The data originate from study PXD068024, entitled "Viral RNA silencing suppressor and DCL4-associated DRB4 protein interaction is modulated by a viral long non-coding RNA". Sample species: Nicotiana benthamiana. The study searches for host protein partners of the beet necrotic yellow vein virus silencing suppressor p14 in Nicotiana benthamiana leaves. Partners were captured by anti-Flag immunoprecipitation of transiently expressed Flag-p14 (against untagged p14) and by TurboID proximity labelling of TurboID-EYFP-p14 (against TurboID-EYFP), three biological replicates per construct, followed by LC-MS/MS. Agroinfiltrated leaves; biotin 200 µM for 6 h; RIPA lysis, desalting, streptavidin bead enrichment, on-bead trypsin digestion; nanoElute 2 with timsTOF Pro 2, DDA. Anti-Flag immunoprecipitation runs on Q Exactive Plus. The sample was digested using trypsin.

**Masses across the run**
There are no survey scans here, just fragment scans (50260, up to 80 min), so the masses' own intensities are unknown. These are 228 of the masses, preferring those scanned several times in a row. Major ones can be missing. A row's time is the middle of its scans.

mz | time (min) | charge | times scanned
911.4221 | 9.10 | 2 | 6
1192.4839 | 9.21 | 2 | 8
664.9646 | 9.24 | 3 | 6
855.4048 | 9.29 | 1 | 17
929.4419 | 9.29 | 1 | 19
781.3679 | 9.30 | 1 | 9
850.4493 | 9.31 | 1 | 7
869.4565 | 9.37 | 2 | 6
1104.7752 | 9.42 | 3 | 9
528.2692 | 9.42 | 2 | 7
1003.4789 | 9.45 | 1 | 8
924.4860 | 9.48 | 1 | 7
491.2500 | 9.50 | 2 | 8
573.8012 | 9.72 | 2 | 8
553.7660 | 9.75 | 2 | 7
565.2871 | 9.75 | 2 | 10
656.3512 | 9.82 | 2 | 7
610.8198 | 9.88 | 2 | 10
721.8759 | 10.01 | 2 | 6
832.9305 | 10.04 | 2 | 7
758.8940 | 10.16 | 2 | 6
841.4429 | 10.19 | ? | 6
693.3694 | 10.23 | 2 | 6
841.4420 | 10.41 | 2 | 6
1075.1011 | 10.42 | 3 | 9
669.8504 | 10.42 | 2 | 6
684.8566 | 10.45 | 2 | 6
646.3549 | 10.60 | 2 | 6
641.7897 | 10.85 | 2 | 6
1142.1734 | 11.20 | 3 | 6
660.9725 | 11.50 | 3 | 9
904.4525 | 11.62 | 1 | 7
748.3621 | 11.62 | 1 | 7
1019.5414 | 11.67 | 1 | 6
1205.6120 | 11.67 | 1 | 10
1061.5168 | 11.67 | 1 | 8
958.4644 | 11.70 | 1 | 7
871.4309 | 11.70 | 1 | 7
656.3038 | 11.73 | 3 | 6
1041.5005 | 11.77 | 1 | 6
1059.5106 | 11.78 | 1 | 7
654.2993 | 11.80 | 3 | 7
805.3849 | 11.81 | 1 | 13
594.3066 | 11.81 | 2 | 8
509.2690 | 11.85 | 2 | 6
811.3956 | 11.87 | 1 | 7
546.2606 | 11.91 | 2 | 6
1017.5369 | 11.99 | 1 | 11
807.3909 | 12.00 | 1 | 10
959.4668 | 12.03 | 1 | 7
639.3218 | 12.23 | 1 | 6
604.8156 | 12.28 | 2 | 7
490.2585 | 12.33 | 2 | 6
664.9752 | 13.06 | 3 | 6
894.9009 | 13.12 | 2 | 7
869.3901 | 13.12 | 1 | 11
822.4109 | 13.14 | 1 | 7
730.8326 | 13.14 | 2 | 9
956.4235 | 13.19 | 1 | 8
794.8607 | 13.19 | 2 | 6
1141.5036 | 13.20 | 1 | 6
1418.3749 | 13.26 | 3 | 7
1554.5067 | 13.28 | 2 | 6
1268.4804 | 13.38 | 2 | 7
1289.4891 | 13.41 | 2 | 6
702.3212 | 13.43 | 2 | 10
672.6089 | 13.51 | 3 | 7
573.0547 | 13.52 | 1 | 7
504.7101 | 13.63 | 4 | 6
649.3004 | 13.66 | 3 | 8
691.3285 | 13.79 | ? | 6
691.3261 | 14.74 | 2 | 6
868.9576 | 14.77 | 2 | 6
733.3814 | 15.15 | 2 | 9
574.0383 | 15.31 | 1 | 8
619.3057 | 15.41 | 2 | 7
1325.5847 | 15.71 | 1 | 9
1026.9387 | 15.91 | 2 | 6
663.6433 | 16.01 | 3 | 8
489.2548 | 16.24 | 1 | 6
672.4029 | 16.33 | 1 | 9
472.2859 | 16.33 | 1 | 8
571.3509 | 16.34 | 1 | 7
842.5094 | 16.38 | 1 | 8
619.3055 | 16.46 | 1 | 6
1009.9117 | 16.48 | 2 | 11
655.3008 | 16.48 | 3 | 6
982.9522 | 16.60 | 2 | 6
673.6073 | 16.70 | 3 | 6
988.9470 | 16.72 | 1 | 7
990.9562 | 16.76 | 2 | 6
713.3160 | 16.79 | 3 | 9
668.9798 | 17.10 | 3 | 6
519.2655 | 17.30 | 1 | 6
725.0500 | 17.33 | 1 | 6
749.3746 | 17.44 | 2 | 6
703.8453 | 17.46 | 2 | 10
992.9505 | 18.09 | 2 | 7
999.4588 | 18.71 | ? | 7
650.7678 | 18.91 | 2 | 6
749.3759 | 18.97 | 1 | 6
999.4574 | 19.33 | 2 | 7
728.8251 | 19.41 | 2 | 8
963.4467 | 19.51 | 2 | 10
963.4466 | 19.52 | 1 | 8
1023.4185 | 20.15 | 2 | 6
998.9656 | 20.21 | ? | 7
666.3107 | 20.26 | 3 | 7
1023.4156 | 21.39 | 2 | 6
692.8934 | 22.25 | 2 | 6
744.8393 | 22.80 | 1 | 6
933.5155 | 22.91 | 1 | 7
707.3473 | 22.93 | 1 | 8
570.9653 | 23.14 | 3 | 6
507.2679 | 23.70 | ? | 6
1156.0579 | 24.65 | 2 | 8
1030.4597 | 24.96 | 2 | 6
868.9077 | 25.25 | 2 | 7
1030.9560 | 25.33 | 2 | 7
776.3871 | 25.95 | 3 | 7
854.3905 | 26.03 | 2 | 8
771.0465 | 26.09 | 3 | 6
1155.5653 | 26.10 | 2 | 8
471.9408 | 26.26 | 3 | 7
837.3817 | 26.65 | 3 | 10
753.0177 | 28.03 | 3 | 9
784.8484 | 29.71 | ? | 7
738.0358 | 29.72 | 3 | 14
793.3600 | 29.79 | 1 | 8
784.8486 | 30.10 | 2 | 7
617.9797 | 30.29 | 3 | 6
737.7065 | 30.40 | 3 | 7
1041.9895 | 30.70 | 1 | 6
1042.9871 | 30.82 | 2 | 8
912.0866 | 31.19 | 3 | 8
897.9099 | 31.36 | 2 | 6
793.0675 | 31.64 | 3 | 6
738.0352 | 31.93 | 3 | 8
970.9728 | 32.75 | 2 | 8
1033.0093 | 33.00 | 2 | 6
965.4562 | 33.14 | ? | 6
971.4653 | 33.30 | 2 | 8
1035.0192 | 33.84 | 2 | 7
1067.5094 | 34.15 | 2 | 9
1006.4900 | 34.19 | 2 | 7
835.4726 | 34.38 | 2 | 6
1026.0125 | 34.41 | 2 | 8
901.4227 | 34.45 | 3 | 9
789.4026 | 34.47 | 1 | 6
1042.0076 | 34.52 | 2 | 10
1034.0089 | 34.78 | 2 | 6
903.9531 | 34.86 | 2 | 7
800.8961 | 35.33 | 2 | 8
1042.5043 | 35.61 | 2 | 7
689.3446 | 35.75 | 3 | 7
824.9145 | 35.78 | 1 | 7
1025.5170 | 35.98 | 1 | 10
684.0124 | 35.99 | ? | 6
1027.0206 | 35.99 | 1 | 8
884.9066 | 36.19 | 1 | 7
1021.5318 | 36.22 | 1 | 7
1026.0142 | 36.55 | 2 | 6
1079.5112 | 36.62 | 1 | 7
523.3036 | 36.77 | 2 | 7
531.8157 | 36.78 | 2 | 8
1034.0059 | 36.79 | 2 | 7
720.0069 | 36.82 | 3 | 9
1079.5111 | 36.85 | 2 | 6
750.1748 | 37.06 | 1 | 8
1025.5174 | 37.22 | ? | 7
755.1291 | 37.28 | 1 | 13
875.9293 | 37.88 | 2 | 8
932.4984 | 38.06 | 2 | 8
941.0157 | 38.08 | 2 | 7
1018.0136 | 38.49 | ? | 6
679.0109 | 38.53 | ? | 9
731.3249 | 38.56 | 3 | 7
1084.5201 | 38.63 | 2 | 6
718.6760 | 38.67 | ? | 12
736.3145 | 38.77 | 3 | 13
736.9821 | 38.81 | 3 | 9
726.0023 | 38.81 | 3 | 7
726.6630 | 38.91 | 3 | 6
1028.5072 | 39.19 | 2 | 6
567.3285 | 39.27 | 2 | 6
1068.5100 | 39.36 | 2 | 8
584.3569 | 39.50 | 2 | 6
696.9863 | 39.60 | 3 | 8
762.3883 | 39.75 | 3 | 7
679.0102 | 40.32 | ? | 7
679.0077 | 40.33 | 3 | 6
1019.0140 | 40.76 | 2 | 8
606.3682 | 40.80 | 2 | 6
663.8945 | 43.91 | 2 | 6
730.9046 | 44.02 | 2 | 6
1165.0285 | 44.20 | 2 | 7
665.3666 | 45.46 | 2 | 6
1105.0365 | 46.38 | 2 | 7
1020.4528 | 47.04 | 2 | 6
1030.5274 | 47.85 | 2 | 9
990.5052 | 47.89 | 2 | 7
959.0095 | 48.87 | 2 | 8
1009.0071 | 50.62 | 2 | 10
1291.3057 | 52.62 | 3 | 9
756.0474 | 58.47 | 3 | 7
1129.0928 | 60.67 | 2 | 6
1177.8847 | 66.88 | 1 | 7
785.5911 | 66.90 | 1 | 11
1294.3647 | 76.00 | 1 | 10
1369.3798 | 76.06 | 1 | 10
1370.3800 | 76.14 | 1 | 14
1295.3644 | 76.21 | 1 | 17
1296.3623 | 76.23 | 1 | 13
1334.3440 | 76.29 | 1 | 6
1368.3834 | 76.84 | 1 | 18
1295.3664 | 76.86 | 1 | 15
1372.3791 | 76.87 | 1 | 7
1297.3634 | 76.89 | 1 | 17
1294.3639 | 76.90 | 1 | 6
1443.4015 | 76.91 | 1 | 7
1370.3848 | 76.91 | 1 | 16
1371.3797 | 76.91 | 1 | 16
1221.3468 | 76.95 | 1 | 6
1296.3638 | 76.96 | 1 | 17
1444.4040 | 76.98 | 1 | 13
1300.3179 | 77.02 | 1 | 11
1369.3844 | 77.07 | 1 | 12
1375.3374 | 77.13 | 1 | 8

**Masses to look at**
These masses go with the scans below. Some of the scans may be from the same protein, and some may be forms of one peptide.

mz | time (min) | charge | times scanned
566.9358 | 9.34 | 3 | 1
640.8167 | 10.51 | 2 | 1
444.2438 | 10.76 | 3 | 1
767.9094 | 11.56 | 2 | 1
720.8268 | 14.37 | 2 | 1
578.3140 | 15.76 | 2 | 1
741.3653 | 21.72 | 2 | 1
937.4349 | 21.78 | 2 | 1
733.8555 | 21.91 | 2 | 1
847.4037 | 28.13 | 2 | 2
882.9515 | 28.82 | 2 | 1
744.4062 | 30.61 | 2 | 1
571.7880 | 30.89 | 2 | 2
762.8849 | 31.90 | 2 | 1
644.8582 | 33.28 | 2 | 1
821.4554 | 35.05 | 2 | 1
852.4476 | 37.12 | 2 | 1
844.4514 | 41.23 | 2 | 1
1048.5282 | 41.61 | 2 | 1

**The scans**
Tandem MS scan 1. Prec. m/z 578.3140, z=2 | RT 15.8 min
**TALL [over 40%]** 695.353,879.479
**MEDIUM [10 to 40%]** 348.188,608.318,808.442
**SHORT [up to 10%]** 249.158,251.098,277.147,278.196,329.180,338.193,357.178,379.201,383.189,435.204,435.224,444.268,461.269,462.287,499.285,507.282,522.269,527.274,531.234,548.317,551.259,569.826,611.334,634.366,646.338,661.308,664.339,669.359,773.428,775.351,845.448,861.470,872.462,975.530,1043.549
ID: LYALSTTATSK
Certainty: 99%
Source protein: RNA helicase (LOC107821343, A0A1S4CPU2, Nicotiana tabacum)
Fragment matches: 249.158: a2 | 348.188: b3 | 435.224: int. YALS | 461.269: b4 | 507.282: y5 | 548.317: b5 | 608.318: y6 | 695.353: y7 | 808.442: y8 | 861.470: y9-H2O | 879.479: y9

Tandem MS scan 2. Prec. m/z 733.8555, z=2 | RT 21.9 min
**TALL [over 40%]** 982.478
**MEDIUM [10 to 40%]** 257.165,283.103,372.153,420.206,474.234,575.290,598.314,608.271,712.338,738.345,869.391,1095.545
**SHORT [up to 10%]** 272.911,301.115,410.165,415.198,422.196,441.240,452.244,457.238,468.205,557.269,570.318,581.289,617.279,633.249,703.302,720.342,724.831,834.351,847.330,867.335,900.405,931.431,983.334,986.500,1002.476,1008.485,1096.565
ID: EGNAILMYTGNQR
Certainty: 99%
Source protein: RNA helicase (LOC107821343, A0A1S4CPU2, Nicotiana tabacum)
Fragment matches: 283.103: b3-H2O | 301.115: b3 | 372.153: b4 | 468.205: b5-NH3 | 474.234: y4 | 557.269: y5-H2O | 575.290: y5 | 581.289: b6-NH3 | 598.314: b6 | 712.338: b7-NH3 | 720.342: y6-H2O | 738.345: y6 | 869.391: y7 | 982.478: y8 | 1095.545: y9

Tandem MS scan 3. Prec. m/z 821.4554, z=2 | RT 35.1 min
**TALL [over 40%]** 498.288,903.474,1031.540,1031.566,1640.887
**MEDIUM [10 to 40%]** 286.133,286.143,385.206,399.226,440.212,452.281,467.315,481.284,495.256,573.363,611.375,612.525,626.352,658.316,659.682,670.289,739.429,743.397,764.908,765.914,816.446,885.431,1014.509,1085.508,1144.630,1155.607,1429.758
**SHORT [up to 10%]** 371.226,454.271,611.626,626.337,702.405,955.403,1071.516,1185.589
ID: LVGDILQSNEDLVVK
Certainty: 99%
Source protein: U3 small nucleolar RNA-associated protein 18 homolog (LOC104225007, A0A1U7WK57, Nicotiana sylvestris)
Fragment matches: 385.206: b4 | 399.226: int. GDIL | 498.288: b5 | 573.363: y5 | 611.375: b6 | 702.405: y6 | 739.429: b7 | 764.908: y14++ | 816.446: y7 | 903.474: y8 | 1014.509: y9-NH3 | 1031.540: y9 | 1144.630: y10 | 1429.758: y13

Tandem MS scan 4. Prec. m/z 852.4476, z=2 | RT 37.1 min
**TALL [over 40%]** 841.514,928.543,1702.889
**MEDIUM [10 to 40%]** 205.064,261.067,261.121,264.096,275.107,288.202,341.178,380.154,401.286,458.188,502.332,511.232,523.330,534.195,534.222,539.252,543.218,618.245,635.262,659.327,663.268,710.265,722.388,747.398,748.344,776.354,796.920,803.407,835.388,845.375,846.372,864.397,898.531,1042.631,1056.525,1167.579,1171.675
ID: LM(ox)GSEELSPELTILR
Certainty: 99%
Source protein: LOW QUALITY PROTEIN: protein transport protein SEC31 homolog B-like (LOC107774522, A0A1S3YC29, Nicotiana tabacum)
Fragment matches: 288.202: y2 | 401.286: y3 | 502.332: y4 | 534.222: b5 | 663.268: b6 | 722.388: y13++ | 776.354: b7 | 841.514: y7 | 845.375: b8-H2O | 928.543: y8

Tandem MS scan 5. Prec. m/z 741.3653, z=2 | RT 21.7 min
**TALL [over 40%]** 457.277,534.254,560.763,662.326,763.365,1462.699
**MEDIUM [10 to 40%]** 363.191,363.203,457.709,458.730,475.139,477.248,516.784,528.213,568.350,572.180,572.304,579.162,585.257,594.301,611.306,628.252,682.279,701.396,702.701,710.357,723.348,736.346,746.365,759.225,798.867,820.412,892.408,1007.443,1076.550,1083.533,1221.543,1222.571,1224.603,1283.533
ID: LFTLDETQGNTSR
Certainty: 99%
Source protein: Receptor-like protein kinase At4g00960 (LOC104219664, A0A1U7W327, Nicotiana sylvestris)
Fragment matches: 363.203: y3 | 457.277: b4-H2O | 477.248: y4 | 534.254: y5 | 560.763: y10++ | 572.304: b5-H2O | 662.326: y6 | 763.365: y7 | 820.412: b7 | 892.408: y8 | 1007.443: y9

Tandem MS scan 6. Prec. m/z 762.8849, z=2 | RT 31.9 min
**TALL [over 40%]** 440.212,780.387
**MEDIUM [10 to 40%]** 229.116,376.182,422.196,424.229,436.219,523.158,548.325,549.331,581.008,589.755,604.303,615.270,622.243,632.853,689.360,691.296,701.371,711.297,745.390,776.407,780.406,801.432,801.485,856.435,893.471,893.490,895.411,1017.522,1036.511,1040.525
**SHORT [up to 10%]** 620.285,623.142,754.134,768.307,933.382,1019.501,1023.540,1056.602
ID: AGDQLFIQYDLNK
Certainty: 90%
Source protein: Ribulose-1,5 bisphosphate carboxylase/oxygenase large subunit N-methyltransferase, chloroplastic (RBCMT, P94026, Nicotiana tabacum)
Fragment matches: 615.270: b6-NH3 | 745.390: b7 | 780.387: y6 | 856.435: b8-NH3 | 893.471: y7 | 1019.501: b9-NH3 | 1036.511: b9 | 1040.525: y8

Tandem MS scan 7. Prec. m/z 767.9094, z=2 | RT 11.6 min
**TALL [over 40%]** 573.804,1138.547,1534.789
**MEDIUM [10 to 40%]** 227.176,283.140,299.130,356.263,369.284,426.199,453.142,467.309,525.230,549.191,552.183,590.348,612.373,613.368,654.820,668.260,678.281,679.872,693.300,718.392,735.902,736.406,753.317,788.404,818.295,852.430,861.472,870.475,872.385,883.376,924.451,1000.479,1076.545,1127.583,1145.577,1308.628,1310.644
ID: ILVANTAM(ox)DTDKVK
Certainty: 90%
Source protein: T-complex protein 1 subunit beta (LOC104215505, A0A1U7VB79, Nicotiana sylvestris)
Fragment matches: 227.176: b2 | 590.348: y5 | 612.373: b6 | 654.820: y12++ | 852.430: y7 | 1138.547: y10 | 1145.577: y11-CH4SO | 1308.628: y12

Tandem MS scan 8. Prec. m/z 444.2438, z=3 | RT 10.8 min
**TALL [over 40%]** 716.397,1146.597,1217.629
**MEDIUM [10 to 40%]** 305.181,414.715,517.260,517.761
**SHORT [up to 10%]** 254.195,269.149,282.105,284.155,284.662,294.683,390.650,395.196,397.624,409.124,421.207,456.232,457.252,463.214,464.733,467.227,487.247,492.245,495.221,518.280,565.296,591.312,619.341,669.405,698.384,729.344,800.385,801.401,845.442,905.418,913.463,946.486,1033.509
ID: IALSTEPAKDASK
Certainty: 99%
Source protein: LOW QUALITY PROTEIN: protein transport protein SEC31 homolog B-like (LOC107774522, A0A1S3YC29, Nicotiana tabacum)
Fragment matches: 305.181: y3 | 414.715: y8-NH3++ | 464.733: y9-H2O++ | 517.260: y10++ | 565.296: y11-NH3++ | 619.341: y6 | 698.384: y7-H2O | 716.397: y7 | 845.442: y8 | 946.486: y9 | 1033.509: y10 | 1146.597: y11 | 1217.629: y12

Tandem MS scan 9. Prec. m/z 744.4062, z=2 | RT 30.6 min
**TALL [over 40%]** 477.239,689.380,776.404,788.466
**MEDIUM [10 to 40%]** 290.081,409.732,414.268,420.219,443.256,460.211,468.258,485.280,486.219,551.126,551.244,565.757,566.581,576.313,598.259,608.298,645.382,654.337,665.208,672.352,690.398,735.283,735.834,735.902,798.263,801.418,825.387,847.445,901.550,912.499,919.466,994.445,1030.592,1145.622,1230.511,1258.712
ID: TQIDEIVLVGGSTR
Certainty: 99%
Source protein: Luminal-binding protein 4 (BIP4, Q03684, Nicotiana tabacum)
Fragment matches: 420.219: y4 | 477.239: y5 | 486.219: int. QIDE | 576.313: y6 | 735.902: parent-NH3++ | 788.466: y8 | 901.550: y9 | 912.499: b8 | 1030.592: y10 | 1145.622: y11 | 1258.712: y12

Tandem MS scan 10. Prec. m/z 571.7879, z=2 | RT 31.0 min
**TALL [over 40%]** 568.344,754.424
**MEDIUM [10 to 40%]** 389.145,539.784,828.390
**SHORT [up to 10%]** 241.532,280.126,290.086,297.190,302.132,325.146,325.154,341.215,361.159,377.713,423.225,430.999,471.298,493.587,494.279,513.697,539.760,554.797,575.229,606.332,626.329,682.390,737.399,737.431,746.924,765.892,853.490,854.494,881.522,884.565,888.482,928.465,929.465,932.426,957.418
ID: C(cam)EVPPRQEK
Certainty: 80%
Source protein: Uncharacterized protein LOC104239134 isoform X1 (LOC104239134, A0A1U7XIU4, Nicotiana sylvestris), if the peptide is right
Fragment matches: 290.086: b2 | 361.159: a3 | 377.713: y6++ | 389.145: b3 | 423.225: int. EVPP | 737.399: y6-NH3 | 754.424: y6 | 853.490: y7

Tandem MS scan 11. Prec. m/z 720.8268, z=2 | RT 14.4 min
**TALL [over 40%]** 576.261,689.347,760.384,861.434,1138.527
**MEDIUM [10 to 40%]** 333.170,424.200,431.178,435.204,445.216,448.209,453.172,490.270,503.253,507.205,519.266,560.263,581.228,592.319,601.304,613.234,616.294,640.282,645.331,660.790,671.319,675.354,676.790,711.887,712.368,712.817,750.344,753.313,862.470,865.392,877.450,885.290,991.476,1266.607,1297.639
ID: SSEFETAIQN(deam)GEK
Certainty: 60%
Source protein: LOW QUALITY PROTEIN: protein transport protein SEC31 homolog B-like (LOC107774522, A0A1S3YC29, Nicotiana tabacum), if the peptide is right
Fragment matches: 431.178: y4-NH3 | 448.209: y4 | 507.205: int. EFET | 560.263: y10-H2O++ | 576.261: y5 | 689.347: y6 | 760.384: y7 | 861.434: y8 | 865.392: b8 | 1266.607: y11

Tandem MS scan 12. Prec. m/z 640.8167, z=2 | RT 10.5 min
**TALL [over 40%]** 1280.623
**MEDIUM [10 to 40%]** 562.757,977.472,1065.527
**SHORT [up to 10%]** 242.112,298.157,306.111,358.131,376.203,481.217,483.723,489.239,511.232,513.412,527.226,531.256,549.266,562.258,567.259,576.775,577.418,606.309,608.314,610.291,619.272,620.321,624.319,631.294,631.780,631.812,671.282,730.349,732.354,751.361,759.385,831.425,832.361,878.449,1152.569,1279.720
ID: GASPHVLDEAER
Certainty: 99%
Source protein: T-complex protein 1 subunit beta (LOC104215505, A0A1U7VB79, Nicotiana sylvestris)
Fragment matches: 489.239: b10++ | 619.272: y5 | 631.812: parent-H2O++ | 732.354: y6 | 759.385: b8-H2O | 831.425: y7 | 977.472: b10 | 1065.527: y9 | 1152.569: y10 | 1280.623: parent

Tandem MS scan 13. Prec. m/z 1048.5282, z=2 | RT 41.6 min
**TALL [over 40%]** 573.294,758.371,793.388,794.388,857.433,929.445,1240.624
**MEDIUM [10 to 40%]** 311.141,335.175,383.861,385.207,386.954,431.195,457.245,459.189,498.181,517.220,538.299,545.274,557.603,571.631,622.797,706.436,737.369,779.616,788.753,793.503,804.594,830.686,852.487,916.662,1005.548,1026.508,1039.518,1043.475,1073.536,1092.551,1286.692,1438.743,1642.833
ID: AVASQSDVVFSIVGYPSDVR
Certainty: 90%
Source protein: Probable 3-hydroxyisobutyrate dehydrogenase-like 1, mitochondrial (LOC104215683, A0A1U7V6Q4, Nicotiana sylvestris)
Fragment matches: 457.245: b5 | 573.294: y5 | 758.371: b8 | 793.388: y7 | 857.433: b9 | 1005.548: y9 | 1039.518: parent-H2O++ | 1073.536: b11-H2O | 1092.551: y10

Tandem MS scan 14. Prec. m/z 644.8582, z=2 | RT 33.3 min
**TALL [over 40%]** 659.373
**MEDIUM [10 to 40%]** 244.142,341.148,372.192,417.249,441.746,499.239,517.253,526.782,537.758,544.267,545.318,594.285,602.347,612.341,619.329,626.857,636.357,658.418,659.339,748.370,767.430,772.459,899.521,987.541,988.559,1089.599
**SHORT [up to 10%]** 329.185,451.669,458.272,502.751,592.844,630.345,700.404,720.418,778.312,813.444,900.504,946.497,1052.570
ID: SLTSQLIELER
Certainty: 99%
Source protein: Uncharacterized protein LOC104225914 isoform X1 (LOC104225914, A0A1U7WN52, Nicotiana sylvestris)
Fragment matches: 417.249: y3 | 517.253: b5 | 602.347: a6 | 612.341: b6-H2O | 630.345: b6 | 636.357: parent-NH3++ | 659.373: y5 | 772.459: y6 | 900.504: y7 | 987.541: y8

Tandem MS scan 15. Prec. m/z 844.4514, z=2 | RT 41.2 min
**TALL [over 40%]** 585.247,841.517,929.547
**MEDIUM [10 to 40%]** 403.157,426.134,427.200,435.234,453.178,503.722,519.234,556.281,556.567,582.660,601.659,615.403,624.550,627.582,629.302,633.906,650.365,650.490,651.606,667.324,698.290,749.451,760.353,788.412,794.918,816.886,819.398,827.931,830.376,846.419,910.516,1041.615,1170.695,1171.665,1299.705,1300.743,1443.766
ID: LMGSEELSPELTILR
Certainty: 90%
Source protein: LOW QUALITY PROTEIN: protein transport protein SEC31 homolog B-like (LOC107774522, A0A1S3YC29, Nicotiana tabacum)
Fragment matches: 650.365: y11++ | 760.353: b7 | 841.517: y7 | 1041.615: y9 | 1170.695: y10 | 1299.705: y11 | 1443.766: y13

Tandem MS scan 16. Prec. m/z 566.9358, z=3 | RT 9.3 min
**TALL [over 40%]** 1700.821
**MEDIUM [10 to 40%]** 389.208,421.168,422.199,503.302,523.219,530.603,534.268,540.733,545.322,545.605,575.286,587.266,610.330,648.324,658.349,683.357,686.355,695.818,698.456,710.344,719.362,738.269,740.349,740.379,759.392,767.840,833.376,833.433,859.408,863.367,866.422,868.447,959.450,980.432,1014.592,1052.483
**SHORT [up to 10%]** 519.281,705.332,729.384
ID: M(ox)VKEAEEFAEEDKK
Certainty: 90%
Source protein: Luminal-binding protein 4 (BIP4, Q03684, Nicotiana tabacum) (or a close relative)
Fragment matches: 519.281: y4 | 545.605: parent-CH4SO+++ | 575.286: b5 | 648.324: y5 | 719.362: y6 | 767.840: b13-H2O++ | 833.376: b7

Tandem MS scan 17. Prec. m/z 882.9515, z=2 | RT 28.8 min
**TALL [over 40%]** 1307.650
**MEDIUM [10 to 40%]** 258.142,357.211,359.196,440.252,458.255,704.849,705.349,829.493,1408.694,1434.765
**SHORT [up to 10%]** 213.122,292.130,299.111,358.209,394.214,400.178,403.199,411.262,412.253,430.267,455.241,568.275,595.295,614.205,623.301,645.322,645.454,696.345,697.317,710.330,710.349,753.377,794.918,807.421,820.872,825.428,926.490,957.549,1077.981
ID: SAVVTPNSSVLSEEAFK
Certainty: 90%
Source protein: RNA helicase (LOC107821343, A0A1S4CPU2, Nicotiana tabacum)
Fragment matches: 258.142: b3 | 357.211: b4 | 400.178: int. TPNS | 430.267: a5 | 440.252: b5-H2O | 458.255: b5 | 623.301: y5 | 645.322: y12-H2O++ | 696.345: y13-NH3++ | 704.849: y13++ | 710.330: y6 | 794.918: y15-H2O++ | 1307.650: y12 | 1408.694: y13

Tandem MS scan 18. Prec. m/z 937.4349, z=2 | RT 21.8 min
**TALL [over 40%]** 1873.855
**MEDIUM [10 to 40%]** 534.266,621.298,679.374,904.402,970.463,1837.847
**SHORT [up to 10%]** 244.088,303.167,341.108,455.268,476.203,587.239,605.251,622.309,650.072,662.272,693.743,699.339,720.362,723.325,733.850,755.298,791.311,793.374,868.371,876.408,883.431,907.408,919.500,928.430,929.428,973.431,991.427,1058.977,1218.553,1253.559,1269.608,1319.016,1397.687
ID: GSGSSTQGEISYVSWNSK
Certainty: 99%
Source protein: LOW QUALITY PROTEIN: protein transport protein SEC31 homolog B-like (LOC107774522, A0A1S3YC29, Nicotiana tabacum)
Fragment matches: 534.266: y4 | 587.239: b7-H2O | 605.251: b7 | 621.298: y5 | 662.272: b8 | 699.339: y12++ | 720.362: y6 | 791.311: b9 | 793.374: y14++ | 876.408: a10 | 883.431: y7 | 904.402: b10 | 928.430: parent-H2O++ | 970.463: y8 | 973.431: b11-H2O | 991.427: b11 | 1253.559: b13 | 1269.608: y11 | 1397.687: y12 | 1873.855: parent

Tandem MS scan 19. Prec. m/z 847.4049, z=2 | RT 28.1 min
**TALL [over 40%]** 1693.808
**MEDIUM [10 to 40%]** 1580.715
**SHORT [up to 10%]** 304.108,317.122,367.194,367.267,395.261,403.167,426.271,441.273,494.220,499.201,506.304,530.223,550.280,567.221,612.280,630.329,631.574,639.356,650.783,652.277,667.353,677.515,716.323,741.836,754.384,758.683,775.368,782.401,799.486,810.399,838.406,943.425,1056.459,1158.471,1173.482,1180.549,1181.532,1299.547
ID: LPALQDDGPASDFYGK
Certainty: 90%
Source protein: RNA helicase (LOC107821343, A0A1S4CPU2, Nicotiana tabacum)
Fragment matches: 367.194: y3 | 367.267: a4 | 395.261: b4 | 506.304: b5-NH3 | 716.323: y6 | 782.401: a8 | 810.399: b8 | 838.406: parent-H2O++ | 1056.459: y10 | 1180.549: b12 | 1299.547: y12 | 1580.715: y15 | 1693.808: parent

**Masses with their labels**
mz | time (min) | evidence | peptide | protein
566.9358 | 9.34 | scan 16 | M(ox)VKEAEEFAEEDKK | BIP4 (or a close relative)
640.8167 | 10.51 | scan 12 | GASPHVLDEAER | T-complex protein 1 subunit beta (A0A1U7VB79)
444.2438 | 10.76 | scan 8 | IALSTEPAKDASK | LOW QUALITY PROTEIN: protein transport protein SEC31 homolog B-like (A0A1S3YC29)
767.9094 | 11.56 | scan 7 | ILVANTAM(ox)DTDKVK | T-complex protein 1 subunit beta (A0A1U7VB79)
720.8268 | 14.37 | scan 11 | SSEFETAIQN(deam)GEK (uncertain) | LOW QUALITY PROTEIN: protein transport protein SEC31 homolog B-like (A0A1S3YC29), if the peptide is right
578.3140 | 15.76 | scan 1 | LYALSTTATSK | RNA helicase (A0A1S4CPU2)
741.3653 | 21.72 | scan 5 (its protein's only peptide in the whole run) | LFTLDETQGNTSR | Receptor-like protein kinase At4g00960 (A0A1U7W327) (rests on one peptide)
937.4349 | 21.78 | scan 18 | GSGSSTQGEISYVSWNSK | LOW QUALITY PROTEIN: protein transport protein SEC31 homolog B-like (A0A1S3YC29)
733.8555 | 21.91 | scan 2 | EGNAILMYTGNQR | RNA helicase (A0A1S4CPU2)
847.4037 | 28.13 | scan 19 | LPALQDDGPASDFYGK | RNA helicase (A0A1S4CPU2)
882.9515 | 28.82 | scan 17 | SAVVTPNSSVLSEEAFK | RNA helicase (A0A1S4CPU2)
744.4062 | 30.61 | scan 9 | TQIDEIVLVGGSTR | BIP4
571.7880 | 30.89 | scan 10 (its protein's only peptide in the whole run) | C(cam)EVPPRQEK (uncertain) | Uncharacterized protein LOC104239134 isoform X1 (A0A1U7XIU4), if the peptide is right (rests on one peptide)
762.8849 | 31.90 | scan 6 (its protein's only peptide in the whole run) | AGDQLFIQYDLNK | RBCMT (rests on one peptide)
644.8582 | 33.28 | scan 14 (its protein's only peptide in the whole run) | SLTSQLIELER | Uncharacterized protein LOC104225914 isoform X1 (A0A1U7WN52) (rests on one peptide)
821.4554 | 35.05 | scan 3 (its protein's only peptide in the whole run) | LVGDILQSNEDLVVK | U3 small nucleolar RNA-associated protein 18 homolog (A0A1U7WK57) (rests on one peptide)
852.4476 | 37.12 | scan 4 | LM(ox)GSEELSPELTILR | LOW QUALITY PROTEIN: protein transport protein SEC31 homolog B-like (A0A1S3YC29)
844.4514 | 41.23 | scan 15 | LMGSEELSPELTILR | LOW QUALITY PROTEIN: protein transport protein SEC31 homolog B-like (A0A1S3YC29)
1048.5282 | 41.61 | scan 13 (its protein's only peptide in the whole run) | AVASQSDVVFSIVGYPSDVR | Probable 3-hydroxyisobutyrate dehydrogenase-like 1, mitochondrial (A0A1U7V6Q4) (rests on one peptide)

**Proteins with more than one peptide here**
- Scans 1, 2, 17 and 19: 4 peptides of RNA helicase (LOC107821343, A0A1S4CPU2, Nicotiana tabacum). These scans cover residues 52-68, 324-334, 444-456 and 625-640 of its 738 residues.
- Scans 4, 8, 15 and 18: 3 peptides of LOW QUALITY PROTEIN: protein transport protein SEC31 homolog B-like (LOC107774522, A0A1S3YC29, Nicotiana tabacum). These scans cover residues 168-185, 758-772 and 775-787 of its 1130 residues. Scan 11 may belong here too.
- Scans 7 and 12: 2 peptides of T-complex protein 1 subunit beta (LOC104215505, A0A1U7VB79, Nicotiana sylvestris). These scans cover residues 232-245 and 372-383 of its 526 residues.
- Scans 9 and 16: 2 peptides of Luminal-binding protein 4 (BIP4, Q03684, Nicotiana tabacum). These scans cover residues 362-375 and 551-564 of its 667 residues. 1 of the peptides could also come from a close relative.